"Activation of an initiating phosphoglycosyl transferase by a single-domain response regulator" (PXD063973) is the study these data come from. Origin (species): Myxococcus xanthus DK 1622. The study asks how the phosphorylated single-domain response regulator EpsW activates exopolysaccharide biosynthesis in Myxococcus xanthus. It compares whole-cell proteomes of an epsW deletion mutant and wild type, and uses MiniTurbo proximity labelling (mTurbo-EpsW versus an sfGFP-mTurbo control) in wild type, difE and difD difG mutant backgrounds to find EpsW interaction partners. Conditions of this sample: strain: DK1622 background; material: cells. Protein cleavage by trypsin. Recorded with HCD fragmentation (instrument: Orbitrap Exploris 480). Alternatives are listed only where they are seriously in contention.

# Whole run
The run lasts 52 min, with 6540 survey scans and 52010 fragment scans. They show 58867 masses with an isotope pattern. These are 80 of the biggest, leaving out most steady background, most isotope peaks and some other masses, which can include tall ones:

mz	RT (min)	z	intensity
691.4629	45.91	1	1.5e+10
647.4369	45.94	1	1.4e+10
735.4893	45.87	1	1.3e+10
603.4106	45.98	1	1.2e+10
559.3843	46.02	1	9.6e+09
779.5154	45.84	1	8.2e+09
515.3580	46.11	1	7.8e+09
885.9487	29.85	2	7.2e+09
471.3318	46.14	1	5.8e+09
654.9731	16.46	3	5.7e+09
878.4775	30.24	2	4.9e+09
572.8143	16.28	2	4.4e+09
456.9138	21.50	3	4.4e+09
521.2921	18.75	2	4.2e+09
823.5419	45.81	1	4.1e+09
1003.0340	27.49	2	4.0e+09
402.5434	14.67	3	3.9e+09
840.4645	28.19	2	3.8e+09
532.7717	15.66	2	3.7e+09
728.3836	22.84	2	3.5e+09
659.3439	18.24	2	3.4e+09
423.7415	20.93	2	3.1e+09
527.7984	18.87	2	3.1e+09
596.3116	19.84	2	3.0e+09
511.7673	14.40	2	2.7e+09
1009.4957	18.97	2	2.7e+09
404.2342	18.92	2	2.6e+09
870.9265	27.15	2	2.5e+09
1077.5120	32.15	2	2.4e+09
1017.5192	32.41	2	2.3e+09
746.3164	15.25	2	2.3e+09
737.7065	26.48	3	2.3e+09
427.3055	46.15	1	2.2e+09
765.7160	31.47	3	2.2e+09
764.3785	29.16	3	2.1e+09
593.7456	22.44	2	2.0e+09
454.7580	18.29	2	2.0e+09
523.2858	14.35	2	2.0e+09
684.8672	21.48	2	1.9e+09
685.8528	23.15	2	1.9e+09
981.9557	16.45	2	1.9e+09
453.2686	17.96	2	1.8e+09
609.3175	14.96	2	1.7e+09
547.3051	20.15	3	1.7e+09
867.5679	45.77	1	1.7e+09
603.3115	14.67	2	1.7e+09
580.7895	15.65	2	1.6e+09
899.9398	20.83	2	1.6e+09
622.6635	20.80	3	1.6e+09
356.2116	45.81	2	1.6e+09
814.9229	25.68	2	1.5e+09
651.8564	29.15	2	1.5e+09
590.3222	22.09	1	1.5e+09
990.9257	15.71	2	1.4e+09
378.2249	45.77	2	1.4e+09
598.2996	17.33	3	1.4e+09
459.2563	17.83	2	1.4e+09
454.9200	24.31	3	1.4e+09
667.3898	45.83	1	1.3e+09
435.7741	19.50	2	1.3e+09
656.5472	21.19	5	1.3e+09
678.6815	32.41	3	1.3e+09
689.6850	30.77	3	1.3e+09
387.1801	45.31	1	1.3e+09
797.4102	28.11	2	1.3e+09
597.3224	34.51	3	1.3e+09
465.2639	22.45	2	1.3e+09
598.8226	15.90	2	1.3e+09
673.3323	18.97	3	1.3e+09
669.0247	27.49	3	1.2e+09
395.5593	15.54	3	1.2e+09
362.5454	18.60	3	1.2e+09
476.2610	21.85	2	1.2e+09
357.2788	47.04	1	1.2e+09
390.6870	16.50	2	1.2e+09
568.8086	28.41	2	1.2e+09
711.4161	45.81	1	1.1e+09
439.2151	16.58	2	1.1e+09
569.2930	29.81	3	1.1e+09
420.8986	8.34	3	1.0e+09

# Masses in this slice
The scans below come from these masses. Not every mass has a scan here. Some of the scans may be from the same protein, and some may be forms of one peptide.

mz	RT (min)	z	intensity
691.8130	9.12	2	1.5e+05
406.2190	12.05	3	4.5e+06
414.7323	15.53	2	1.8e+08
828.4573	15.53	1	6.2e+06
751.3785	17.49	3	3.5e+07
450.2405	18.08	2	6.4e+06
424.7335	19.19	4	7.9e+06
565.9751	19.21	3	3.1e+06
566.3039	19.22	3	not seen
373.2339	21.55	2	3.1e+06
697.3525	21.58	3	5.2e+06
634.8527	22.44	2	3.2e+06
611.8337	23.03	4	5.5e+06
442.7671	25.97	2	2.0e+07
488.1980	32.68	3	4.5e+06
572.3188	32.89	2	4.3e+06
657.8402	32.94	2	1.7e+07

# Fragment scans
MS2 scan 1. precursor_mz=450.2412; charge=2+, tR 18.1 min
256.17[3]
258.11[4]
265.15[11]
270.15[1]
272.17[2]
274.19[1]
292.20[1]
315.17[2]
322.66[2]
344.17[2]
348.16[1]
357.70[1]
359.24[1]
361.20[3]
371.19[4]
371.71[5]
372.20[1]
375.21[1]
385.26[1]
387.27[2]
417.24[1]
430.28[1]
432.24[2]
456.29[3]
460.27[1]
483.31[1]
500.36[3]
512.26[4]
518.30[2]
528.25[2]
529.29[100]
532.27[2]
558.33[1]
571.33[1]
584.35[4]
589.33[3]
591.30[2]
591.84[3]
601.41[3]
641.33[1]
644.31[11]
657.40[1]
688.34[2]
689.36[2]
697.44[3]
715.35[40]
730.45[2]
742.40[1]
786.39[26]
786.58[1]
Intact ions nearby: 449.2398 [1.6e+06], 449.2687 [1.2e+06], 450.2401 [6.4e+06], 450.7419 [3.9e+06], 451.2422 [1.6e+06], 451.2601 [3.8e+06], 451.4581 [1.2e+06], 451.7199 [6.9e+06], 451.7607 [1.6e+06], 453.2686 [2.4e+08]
Annotated peaks:
b(3) 256.17
internal AAD 258.11
y(4)++ 265.15
y(5)++ 322.66
y(2)-NH3 344.17
y(2) 361.20
b(4) 371.19
y(3) 432.24
y(4)-NH3 512.26
y(4) 529.29
y(5) 644.31
y(6) 715.35
y(7) 786.39
Best hit: LAADPAWR
Confidence in the match: 99%
Source protein: tRNA N6-adenosine threonylcarbamoyltransferase (tsaD, Q1DAP3)

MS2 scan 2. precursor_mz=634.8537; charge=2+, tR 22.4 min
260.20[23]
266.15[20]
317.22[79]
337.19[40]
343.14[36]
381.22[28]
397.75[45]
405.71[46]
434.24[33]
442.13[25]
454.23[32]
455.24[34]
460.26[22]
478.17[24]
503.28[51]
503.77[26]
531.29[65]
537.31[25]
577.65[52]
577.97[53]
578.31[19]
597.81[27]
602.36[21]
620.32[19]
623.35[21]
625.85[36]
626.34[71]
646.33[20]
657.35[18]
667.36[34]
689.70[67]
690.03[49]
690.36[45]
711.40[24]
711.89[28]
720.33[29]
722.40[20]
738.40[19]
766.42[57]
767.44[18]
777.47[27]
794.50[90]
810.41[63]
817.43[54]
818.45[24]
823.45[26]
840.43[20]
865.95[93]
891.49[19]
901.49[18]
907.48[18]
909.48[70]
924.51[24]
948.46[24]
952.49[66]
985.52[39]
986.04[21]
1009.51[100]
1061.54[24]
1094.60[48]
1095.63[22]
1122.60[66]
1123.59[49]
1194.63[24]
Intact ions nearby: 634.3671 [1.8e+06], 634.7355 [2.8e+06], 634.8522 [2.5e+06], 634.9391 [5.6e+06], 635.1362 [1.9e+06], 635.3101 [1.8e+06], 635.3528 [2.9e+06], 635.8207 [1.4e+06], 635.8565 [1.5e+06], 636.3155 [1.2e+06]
Annotated peaks:
y(2) 260.20
y(3) 317.22
y(5) 503.28
y(6) 602.36
parent-H2O++ 625.85
parent-NH3++ 626.34
b(5) 667.36
b(6) 766.42
b(7) 823.45
b(8) 952.49
b(9) 1009.51
y(10)-H2O 1094.60
b(10) 1122.60
Best hit: RYTFVVGEGLK
Confidence in the match: 99%
Source protein: thioredoxin-dependent peroxiredoxin (MXAN_6310, Q1CYT8)

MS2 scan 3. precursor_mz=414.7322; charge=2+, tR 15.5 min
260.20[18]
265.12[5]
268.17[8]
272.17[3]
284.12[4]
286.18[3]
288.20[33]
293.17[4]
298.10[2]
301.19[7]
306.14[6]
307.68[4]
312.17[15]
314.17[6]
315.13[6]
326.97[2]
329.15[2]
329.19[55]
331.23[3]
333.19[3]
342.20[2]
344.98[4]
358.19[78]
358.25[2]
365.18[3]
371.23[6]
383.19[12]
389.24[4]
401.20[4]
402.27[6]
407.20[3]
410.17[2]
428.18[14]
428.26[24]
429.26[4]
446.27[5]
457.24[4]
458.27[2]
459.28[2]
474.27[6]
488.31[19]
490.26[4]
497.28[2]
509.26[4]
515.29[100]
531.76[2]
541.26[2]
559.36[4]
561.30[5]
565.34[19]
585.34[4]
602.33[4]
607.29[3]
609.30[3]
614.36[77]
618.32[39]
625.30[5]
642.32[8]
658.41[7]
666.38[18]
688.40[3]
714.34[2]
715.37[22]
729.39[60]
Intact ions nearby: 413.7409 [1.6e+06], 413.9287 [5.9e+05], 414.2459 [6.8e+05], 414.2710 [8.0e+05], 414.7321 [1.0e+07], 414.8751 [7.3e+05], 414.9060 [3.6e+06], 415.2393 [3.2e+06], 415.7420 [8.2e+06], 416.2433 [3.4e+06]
Annotated peaks:
a(3) 286.18
y(6)++ 307.68
y(3)-NH3 312.17
b(3) 314.17
y(3) 329.19
b(4)-H2O 383.19
b(4) 401.20
y(4) 428.26
y(5)-H2O 497.28
y(5) 515.29
y(6) 614.36
y(7) 729.39
Best hit: VDVSVPGR
Confidence in the match: 85%
Could also be: other (confidence 15%)
Source protein: Sigma 54 modulation protein (MXAN_0457, Q1DF46)
Another precursor seems to contribute: KQAEQGIVELK [z=3] - y(2) 260.20, y(3) 389.24, b(4) 457.24, y(4) 488.31, b(6) 642.32, y(6) 658.41

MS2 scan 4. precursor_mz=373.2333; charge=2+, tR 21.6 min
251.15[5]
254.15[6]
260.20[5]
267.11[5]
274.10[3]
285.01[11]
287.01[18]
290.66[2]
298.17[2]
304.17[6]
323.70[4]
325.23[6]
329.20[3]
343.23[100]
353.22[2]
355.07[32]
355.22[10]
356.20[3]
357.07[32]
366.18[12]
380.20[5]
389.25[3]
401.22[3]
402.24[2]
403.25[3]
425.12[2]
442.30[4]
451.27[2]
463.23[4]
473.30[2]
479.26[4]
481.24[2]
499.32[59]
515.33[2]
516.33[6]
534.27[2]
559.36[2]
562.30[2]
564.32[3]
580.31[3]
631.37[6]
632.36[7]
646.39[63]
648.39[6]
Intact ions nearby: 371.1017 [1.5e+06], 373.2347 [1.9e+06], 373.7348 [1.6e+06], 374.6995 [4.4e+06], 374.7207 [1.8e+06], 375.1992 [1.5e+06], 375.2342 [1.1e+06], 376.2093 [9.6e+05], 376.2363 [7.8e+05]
Annotated peaks:
internal GVP 254.15
b(3) 304.17
y(6)++ 323.70
y(3)-H2O 325.23
y(3) 343.23
internal GVPV 353.22
internal FGVP 401.22
y(4) 442.30
y(5) 499.32
y(6) 646.39
Best hit: VFGVPVK
Confidence in the match: 95%
Source protein: Uncharacterized protein (BHS09_25865, A0A4Y6B831)

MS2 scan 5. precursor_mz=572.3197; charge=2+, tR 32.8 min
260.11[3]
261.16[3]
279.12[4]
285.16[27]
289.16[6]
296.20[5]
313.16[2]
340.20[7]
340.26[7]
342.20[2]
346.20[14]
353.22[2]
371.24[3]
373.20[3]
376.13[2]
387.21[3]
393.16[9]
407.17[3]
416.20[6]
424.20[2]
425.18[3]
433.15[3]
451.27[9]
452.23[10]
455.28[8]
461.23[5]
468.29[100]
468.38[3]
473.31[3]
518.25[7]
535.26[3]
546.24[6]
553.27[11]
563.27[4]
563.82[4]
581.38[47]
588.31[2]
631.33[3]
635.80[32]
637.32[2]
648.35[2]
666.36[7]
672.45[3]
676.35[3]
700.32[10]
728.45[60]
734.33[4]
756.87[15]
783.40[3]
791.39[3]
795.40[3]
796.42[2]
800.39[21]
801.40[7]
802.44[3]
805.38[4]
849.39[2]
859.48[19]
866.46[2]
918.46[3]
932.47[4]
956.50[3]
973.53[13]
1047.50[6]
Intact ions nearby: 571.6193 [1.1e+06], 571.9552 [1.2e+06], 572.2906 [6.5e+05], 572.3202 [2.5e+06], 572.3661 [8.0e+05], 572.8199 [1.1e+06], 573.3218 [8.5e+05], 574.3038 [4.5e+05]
Annotated peaks:
internal MF 279.12
b(3) 285.16
y(3) 371.24
internal NMF 393.16
b(4) 416.20
y(4)-NH3 451.27
y(4) 468.29
b(5)-NH3 546.24
b(5) 563.27
y(5) 581.38
a(6) 648.35
b(6) 676.35
y(6) 728.45
y(7) 859.48
y(8)-NH3 956.50
y(8) 973.53
Best hit: GLNMFLPPVR
Confidence in the match: 99%
Source protein: tRNA N6-adenosine threonylcarbamoyltransferase (tsaD, Q1DAP3)

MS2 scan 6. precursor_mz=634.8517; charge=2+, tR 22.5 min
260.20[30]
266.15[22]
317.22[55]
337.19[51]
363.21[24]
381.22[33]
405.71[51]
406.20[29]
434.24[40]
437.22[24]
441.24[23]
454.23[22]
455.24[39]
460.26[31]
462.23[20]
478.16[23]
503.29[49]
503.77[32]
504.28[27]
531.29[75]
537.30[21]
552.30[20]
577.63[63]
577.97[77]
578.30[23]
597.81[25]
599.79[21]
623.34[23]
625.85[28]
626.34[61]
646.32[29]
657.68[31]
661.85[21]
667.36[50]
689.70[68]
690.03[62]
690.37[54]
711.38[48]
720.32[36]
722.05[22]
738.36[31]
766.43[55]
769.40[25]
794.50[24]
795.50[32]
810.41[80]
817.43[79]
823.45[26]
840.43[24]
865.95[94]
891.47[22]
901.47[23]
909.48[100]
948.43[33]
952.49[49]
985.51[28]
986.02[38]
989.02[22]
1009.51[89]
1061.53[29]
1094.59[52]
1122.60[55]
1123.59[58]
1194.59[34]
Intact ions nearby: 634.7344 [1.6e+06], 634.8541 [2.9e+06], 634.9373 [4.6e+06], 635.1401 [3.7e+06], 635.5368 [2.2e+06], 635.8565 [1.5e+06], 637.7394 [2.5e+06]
Same precursor as scan 2 and at about the same time. Shared peaks include that scan's b(6), b(7), b(8), b(9), b(10), y(2), y(3) and y(5).
Annotated peaks:
y(2) 260.20
y(3) 317.22
y(5) 503.29
parent-H2O++ 625.85
parent-NH3++ 626.34
b(5) 667.36
b(6) 766.43
b(7) 823.45
b(8) 952.49
b(9) 1009.51
y(10)-H2O 1094.59
b(10) 1122.60
Best hit: RYTFVVGEGLK
Confidence in the match: 99%
Source protein: thioredoxin-dependent peroxiredoxin (MXAN_6310, Q1CYT8)

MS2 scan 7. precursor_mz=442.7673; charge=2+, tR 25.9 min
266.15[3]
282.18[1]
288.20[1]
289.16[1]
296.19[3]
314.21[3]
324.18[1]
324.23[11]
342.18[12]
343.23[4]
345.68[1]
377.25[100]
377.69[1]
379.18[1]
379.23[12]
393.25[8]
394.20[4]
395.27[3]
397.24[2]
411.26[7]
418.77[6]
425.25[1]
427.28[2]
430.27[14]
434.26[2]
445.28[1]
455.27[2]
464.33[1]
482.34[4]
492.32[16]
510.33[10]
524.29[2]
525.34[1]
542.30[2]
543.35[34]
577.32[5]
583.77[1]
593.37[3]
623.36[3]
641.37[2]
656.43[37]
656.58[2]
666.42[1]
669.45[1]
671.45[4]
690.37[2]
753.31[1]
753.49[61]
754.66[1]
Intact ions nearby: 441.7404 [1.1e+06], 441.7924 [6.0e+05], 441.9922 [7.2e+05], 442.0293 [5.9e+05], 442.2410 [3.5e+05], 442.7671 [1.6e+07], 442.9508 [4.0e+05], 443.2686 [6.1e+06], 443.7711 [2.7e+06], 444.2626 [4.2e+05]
Annotated peaks:
internal LLS-H2O 296.19
internal LLS 314.21
b(3)-H2O 324.18
internal PLL 324.23
b(3) 342.18
y(3) 343.23
y(7)++ 377.25
internal LSVP 397.24
internal PLLS 411.26
a(4) 427.28
y(4) 430.27
b(4) 455.27
internal PLLSV 510.33
b(5)-H2O 524.29
y(5)-H2O 525.34
b(5) 542.30
y(5) 543.35
b(6)-H2O 623.36
b(6) 641.37
y(6) 656.43
y(7) 753.49
Best hit: MPLLSVPK
Confidence in the match: 99%
Source protein: thioredoxin-dependent peroxiredoxin (MXAN_6310, Q1CYT8)

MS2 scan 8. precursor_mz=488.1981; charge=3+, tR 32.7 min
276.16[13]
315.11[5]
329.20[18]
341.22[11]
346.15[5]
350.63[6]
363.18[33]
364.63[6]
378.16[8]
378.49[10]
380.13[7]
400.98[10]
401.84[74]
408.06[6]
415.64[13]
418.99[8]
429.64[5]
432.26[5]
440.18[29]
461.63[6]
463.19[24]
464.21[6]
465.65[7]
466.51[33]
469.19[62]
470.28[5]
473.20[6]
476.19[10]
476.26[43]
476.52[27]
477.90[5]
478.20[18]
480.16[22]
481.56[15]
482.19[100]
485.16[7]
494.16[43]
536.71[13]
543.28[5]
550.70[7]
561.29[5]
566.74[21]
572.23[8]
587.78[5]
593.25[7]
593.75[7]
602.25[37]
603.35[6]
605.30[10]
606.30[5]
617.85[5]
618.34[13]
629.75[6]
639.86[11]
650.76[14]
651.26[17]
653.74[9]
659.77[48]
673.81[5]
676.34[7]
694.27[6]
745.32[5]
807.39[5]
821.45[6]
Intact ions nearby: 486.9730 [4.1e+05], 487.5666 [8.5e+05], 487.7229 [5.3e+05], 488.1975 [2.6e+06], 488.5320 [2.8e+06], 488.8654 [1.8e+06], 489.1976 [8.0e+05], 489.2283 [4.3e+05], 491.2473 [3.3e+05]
Annotated peaks: -
Best hit: unassigned

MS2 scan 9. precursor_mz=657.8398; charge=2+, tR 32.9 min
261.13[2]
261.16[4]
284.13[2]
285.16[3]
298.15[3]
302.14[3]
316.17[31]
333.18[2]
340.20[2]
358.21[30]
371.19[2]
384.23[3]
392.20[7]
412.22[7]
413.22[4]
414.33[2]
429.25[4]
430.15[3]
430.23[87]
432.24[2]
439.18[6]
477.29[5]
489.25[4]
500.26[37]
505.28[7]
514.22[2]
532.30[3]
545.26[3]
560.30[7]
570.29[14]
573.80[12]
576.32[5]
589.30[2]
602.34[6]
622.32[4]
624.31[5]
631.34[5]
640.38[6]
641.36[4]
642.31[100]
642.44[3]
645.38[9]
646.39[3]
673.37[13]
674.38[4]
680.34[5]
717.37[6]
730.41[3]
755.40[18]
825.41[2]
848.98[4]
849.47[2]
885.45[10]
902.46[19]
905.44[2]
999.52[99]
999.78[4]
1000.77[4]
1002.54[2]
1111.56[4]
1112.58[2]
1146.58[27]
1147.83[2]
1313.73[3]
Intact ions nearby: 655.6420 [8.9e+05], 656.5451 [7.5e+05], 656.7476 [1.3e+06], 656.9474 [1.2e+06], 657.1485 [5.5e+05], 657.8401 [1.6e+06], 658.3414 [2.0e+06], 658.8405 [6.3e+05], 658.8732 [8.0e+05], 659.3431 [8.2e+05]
Annotated peaks:
internal FI 261.16
b(3)-H2O 298.15
b(3) 316.17
y(3) 333.18
internal PFI 358.21
internal FPF 392.20
y(4)-H2O 412.22
b(4) 413.22
y(4) 430.23
internal PDPE 439.18
internal PFPF 489.25
y(9)++ 500.26
internal FPFI 505.28
a(5) 532.30
y(5) 545.26
b(5) 560.30
internal PFIPD 570.29
y(10)++ 573.80
internal PFPFI 602.34
y(11)++ 622.32
y(6)-H2O 624.31
y(6) 642.31
a(6) 645.38
b(6) 673.37
y(7) 755.40
b(8) 885.45
y(8) 902.46
y(9) 999.52
b(10) 1111.56
y(10) 1146.58
Best hit: APFPFIPDPEGK
Confidence in the match: 99%
Source protein: thioredoxin-dependent peroxiredoxin (MXAN_6310, Q1CYT8)

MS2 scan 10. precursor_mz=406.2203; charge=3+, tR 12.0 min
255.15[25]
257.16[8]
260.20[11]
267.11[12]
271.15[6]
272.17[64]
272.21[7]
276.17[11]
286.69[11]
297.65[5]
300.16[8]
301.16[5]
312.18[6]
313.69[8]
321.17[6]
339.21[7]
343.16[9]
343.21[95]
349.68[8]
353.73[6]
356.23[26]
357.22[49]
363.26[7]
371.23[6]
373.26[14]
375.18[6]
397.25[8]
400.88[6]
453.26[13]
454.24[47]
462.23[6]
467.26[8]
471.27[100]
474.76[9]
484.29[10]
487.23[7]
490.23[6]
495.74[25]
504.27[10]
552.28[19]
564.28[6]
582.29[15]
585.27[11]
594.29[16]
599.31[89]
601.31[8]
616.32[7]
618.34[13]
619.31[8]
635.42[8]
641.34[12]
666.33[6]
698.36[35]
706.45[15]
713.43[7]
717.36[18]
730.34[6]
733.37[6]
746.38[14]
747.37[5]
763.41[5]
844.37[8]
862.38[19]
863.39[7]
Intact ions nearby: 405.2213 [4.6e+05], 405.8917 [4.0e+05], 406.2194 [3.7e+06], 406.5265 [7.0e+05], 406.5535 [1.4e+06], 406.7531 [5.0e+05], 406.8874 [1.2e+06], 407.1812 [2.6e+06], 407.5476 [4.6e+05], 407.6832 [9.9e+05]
Annotated peaks:
y(2)-NH3 255.15
b(2) 257.16
y(2) 272.17
b(5)++ 300.16
y(5)-NH3++ 301.16
b(3)-NH3 339.21
y(3) 343.21
b(3) 356.23
y(4)-H2O 453.26
y(4)-NH3 454.24
b(4)-NH3 467.26
y(4) 471.27
b(4) 484.29
internal VQDF 490.23
b(5)-NH3 582.29
b(5) 599.31
y(5)-NH3 601.31
y(5) 618.34
y(6) 733.37
b(6) 746.38
Best hit: KQVQDFQAPR
Confidence in the match: 99%
Source protein: Uncharacterized protein (HNV28_00985, A0A7Y4ICW4)

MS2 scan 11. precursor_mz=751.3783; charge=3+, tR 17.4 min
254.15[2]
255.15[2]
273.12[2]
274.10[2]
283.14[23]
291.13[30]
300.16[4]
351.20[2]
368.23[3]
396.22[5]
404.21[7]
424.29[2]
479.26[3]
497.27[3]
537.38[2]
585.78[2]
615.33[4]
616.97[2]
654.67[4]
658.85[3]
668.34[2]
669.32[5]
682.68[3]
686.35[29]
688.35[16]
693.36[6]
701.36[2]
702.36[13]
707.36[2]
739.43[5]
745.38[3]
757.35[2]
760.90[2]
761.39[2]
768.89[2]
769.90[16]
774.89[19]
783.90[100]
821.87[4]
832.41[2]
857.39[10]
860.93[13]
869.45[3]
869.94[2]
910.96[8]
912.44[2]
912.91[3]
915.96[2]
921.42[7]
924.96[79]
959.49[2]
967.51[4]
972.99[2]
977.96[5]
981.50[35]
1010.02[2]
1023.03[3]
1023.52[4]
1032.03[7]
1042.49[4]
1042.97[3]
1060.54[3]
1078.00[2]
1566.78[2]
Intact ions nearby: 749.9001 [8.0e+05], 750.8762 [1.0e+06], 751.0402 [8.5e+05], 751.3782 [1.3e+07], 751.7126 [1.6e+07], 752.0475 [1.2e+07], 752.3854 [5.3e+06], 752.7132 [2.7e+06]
Annotated peaks: -
Best hit: none found

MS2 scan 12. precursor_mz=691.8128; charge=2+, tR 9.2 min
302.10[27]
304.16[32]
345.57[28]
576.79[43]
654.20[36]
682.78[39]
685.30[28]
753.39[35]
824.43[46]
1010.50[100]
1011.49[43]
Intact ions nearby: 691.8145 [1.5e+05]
Annotated peaks:
b(3) 302.10
y(11)++ 576.79
y(6) 753.39
y(7) 824.43
y(9) 1010.50
Best hit: DDAAGEAYDKTAR
Confidence in the match: 90%
Source protein: tRNA N6-adenosine threonylcarbamoyltransferase (tsaD, Q1DAP3)

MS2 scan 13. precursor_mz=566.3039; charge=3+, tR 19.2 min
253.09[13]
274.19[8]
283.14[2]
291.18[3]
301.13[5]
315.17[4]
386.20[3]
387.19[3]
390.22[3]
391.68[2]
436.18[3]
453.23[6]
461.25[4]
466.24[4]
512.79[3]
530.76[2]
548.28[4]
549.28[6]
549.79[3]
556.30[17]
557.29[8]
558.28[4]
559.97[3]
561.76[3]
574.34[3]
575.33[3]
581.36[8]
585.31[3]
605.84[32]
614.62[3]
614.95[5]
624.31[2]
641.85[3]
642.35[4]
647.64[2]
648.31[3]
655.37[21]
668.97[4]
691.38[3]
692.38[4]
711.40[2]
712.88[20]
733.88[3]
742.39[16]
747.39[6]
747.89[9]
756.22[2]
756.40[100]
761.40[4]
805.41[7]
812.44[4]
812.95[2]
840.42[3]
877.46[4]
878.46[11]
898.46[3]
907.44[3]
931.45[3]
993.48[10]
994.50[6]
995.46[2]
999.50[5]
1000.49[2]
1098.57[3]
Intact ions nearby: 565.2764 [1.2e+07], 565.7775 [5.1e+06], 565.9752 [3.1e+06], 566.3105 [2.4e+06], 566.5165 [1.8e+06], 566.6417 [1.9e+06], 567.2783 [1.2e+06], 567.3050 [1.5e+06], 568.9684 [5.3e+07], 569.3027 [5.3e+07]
Annotated peaks:
y(4)++ 291.18
b(4) 387.19
y(8)++ 512.79
y(9)++ 556.30
parent-H2O+++ 559.97
y(4) 581.36
y(10)++ 605.84
y(11)++ 655.37
y(12)++ 712.88
y(13)-H2O++ 747.39
y(13)-NH3++ 747.89
y(13)++ 756.40
b(14)++ 761.40
y(14)++ 812.95
Best hit: ALSDVVSTQVDIHRR at M+1
Confidence in the match: 90%
Source protein: tRNA N6-adenosine threonylcarbamoyltransferase (tsaD, Q1DAP3)

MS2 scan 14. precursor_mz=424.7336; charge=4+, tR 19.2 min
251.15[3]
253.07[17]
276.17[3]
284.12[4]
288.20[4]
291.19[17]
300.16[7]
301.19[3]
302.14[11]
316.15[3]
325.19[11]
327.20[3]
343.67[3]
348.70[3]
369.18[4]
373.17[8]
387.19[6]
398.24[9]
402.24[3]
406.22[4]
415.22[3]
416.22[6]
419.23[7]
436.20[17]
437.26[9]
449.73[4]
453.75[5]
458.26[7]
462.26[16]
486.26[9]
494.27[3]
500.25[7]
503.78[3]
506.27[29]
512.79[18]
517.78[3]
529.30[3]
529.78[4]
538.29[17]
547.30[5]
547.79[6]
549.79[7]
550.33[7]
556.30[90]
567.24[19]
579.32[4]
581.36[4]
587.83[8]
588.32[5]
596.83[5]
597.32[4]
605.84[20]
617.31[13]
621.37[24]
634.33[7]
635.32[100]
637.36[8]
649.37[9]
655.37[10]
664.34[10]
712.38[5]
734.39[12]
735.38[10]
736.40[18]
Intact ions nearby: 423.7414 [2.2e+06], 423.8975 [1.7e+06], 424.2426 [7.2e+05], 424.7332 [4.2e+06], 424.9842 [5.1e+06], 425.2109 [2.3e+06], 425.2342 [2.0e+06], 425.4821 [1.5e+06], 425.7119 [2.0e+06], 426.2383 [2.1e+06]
Annotated peaks:
internal SDV-H2O 284.12
y(4)++ 291.19
internal SDV 302.14
internal LSD 316.15
y(5)++ 348.70
b(4)-H2O 369.18
b(4) 387.19
y(6)++ 398.24
internal LSDV 415.22
internal VSTQ 416.22
y(7)-NH3++ 453.75
a(5) 458.26
y(7)++ 462.26
b(5) 486.26
y(8)-H2O++ 503.78
y(8)++ 512.79
y(9)-H2O++ 547.30
y(9)-NH3++ 547.79
y(9)++ 556.30
y(4) 581.36
y(10)-H2O++ 596.83
y(10)-NH3++ 597.32
y(10)++ 605.84
y(11)++ 655.37
Best hit: ALSDVVSTQVDIHRR
Confidence in the match: 99%
Source protein: tRNA N6-adenosine threonylcarbamoyltransferase (tsaD, Q1DAP3)

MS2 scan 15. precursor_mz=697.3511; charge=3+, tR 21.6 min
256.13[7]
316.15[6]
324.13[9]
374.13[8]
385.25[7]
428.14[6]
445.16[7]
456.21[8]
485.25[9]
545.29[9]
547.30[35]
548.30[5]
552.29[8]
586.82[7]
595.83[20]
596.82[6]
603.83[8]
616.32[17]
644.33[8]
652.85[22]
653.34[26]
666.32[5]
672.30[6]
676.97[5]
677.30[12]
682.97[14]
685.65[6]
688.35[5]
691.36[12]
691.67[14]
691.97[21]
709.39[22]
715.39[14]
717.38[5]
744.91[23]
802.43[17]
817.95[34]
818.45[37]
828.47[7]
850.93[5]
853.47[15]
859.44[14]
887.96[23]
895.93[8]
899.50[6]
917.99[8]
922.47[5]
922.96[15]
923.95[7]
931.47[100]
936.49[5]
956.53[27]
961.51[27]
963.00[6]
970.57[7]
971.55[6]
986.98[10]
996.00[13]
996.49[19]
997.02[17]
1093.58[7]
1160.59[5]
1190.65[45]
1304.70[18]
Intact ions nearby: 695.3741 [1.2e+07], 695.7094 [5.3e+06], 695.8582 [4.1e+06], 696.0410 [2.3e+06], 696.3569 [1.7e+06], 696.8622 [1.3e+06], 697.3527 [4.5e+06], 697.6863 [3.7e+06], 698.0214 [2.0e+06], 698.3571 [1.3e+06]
Annotated peaks:
b(3) 316.15
internal SGND 374.13
y(3) 385.25
y(4) 545.29
y(10)++ 547.30
y(11)++ 595.83
y(5) 616.32
y(12)-NH3++ 644.33
y(12)++ 652.85
parent-H2O+++ 691.36
parent-NH3+++ 691.67
y(13)++ 709.39
y(6) 715.39
y(14)++ 744.91
y(15)++ 802.43
y(7) 828.47
y(16)-NH3++ 850.93
y(16)++ 859.44
y(17)++ 887.96
y(8) 899.50
y(18)-H2O++ 922.47
y(18)-NH3++ 922.96
y(18)++ 931.47
y(9) 956.53
y(19)-H2O++ 986.98
y(19)++ 996.00
y(10) 1093.58
y(11) 1190.65
y(12) 1304.70
Best hit: VESGNDAINPHGAIVAC(+57.02)PLR
Confidence in the match: 99%
Source protein: thioredoxin-dependent peroxiredoxin (MXAN_6310, Q1CYT8)

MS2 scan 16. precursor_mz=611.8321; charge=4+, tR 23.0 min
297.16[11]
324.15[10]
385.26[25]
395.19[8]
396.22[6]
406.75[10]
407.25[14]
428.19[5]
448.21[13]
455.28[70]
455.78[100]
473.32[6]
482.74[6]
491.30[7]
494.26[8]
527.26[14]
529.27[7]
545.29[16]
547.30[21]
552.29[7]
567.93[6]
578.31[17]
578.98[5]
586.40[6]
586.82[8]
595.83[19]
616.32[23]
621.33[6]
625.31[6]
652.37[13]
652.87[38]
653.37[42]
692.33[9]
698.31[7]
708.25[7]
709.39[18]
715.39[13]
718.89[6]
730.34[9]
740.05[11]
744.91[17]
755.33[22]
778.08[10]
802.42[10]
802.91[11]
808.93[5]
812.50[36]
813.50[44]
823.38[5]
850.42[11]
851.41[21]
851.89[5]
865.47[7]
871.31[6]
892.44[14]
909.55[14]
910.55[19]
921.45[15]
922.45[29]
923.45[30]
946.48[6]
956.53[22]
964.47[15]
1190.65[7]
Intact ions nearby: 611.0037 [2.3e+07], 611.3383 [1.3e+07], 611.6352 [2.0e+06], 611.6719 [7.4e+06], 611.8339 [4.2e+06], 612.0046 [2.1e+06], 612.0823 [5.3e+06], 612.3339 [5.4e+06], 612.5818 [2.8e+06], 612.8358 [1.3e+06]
Against scan 15, this peptide measures about 354.27 Da heavier. The peaks in common include scan 15's y(6), y(9), y(10)++, y(11), y(11)++, y(13)++, y(14)++ and y(15)++.
Annotated peaks:
y(3) 385.26
internal VAC(+57.02)P 428.19
y(4) 545.29
y(10)++ 547.30
y(11)++ 595.83
y(5) 616.32
y(13)++ 709.39
y(6) 715.39
y(21)+++ 740.05
y(14)++ 744.91
y(15)++ 802.42
b(16)++ 808.93
b(17)++ 865.47
y(9) 956.53
y(11) 1190.65
Best hit: ILKVESGNDAINPHGAIVAC(+57.02)PLR
Confidence in the match: 99%
Source protein: thioredoxin-dependent peroxiredoxin (MXAN_6310, Q1CYT8)
Another precursor seems to contribute: VPAQMPPEAPPELVAKR [z=3] - y(4) 473.32, b(5) 527.26, y(5) 586.40, y(7) 812.50, b(8) 850.42, y(8) 909.55, b(9) 921.45

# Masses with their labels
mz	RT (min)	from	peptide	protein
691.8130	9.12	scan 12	DDAAGEAYDKTAR	tsaD
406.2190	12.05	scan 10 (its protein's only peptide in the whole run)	KQVQDFQAPR	Uncharacterized protein (A0A7Y4ICW4) (rests on one peptide)
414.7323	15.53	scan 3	VDVSVPGR	Sigma 54 modulation protein (Q1DF46)
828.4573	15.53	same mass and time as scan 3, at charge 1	VDVSVPGR	Sigma 54 modulation protein (Q1DF46)
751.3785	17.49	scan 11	no label	-
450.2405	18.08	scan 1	LAADPAWR	tsaD
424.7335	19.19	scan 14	ALSDVVSTQVDIHRR	tsaD
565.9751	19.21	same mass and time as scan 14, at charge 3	ALSDVVSTQVDIHRR	tsaD
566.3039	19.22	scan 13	ALSDVVSTQVDIHRR at M+1	tsaD
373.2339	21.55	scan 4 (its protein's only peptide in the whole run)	VFGVPVK	Uncharacterized protein (A0A4Y6B831) (rests on one peptide)
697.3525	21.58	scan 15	VESGNDAINPHGAIVAC(+57.02)PLR	thioredoxin-dependent peroxiredoxin (Q1CYT8)
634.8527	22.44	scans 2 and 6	RYTFVVGEGLK	thioredoxin-dependent peroxiredoxin (Q1CYT8)
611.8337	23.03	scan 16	ILKVESGNDAINPHGAIVAC(+57.02)PLR	thioredoxin-dependent peroxiredoxin (Q1CYT8)
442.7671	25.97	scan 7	MPLLSVPK	thioredoxin-dependent peroxiredoxin (Q1CYT8)
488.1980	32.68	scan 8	no label	-
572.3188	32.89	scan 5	GLNMFLPPVR	tsaD
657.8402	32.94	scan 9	APFPFIPDPEGK	thioredoxin-dependent peroxiredoxin (Q1CYT8)

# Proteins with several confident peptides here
- Scans 1, 5, 12, 13 and 14: 4 peptides of tRNA N6-adenosine threonylcarbamoyltransferase (tsaD, Q1DAP3). These scans cover residues 24-38, 159-171, 287-296 and 323-330 of its 331 residues.
- Scans 2, 6, 7, 9, 15 and 16: 5 peptides of thioredoxin-dependent peroxiredoxin (MXAN_6310, Q1CYT8). These scans cover residues 100-111 and 120-161 of its 176 residues.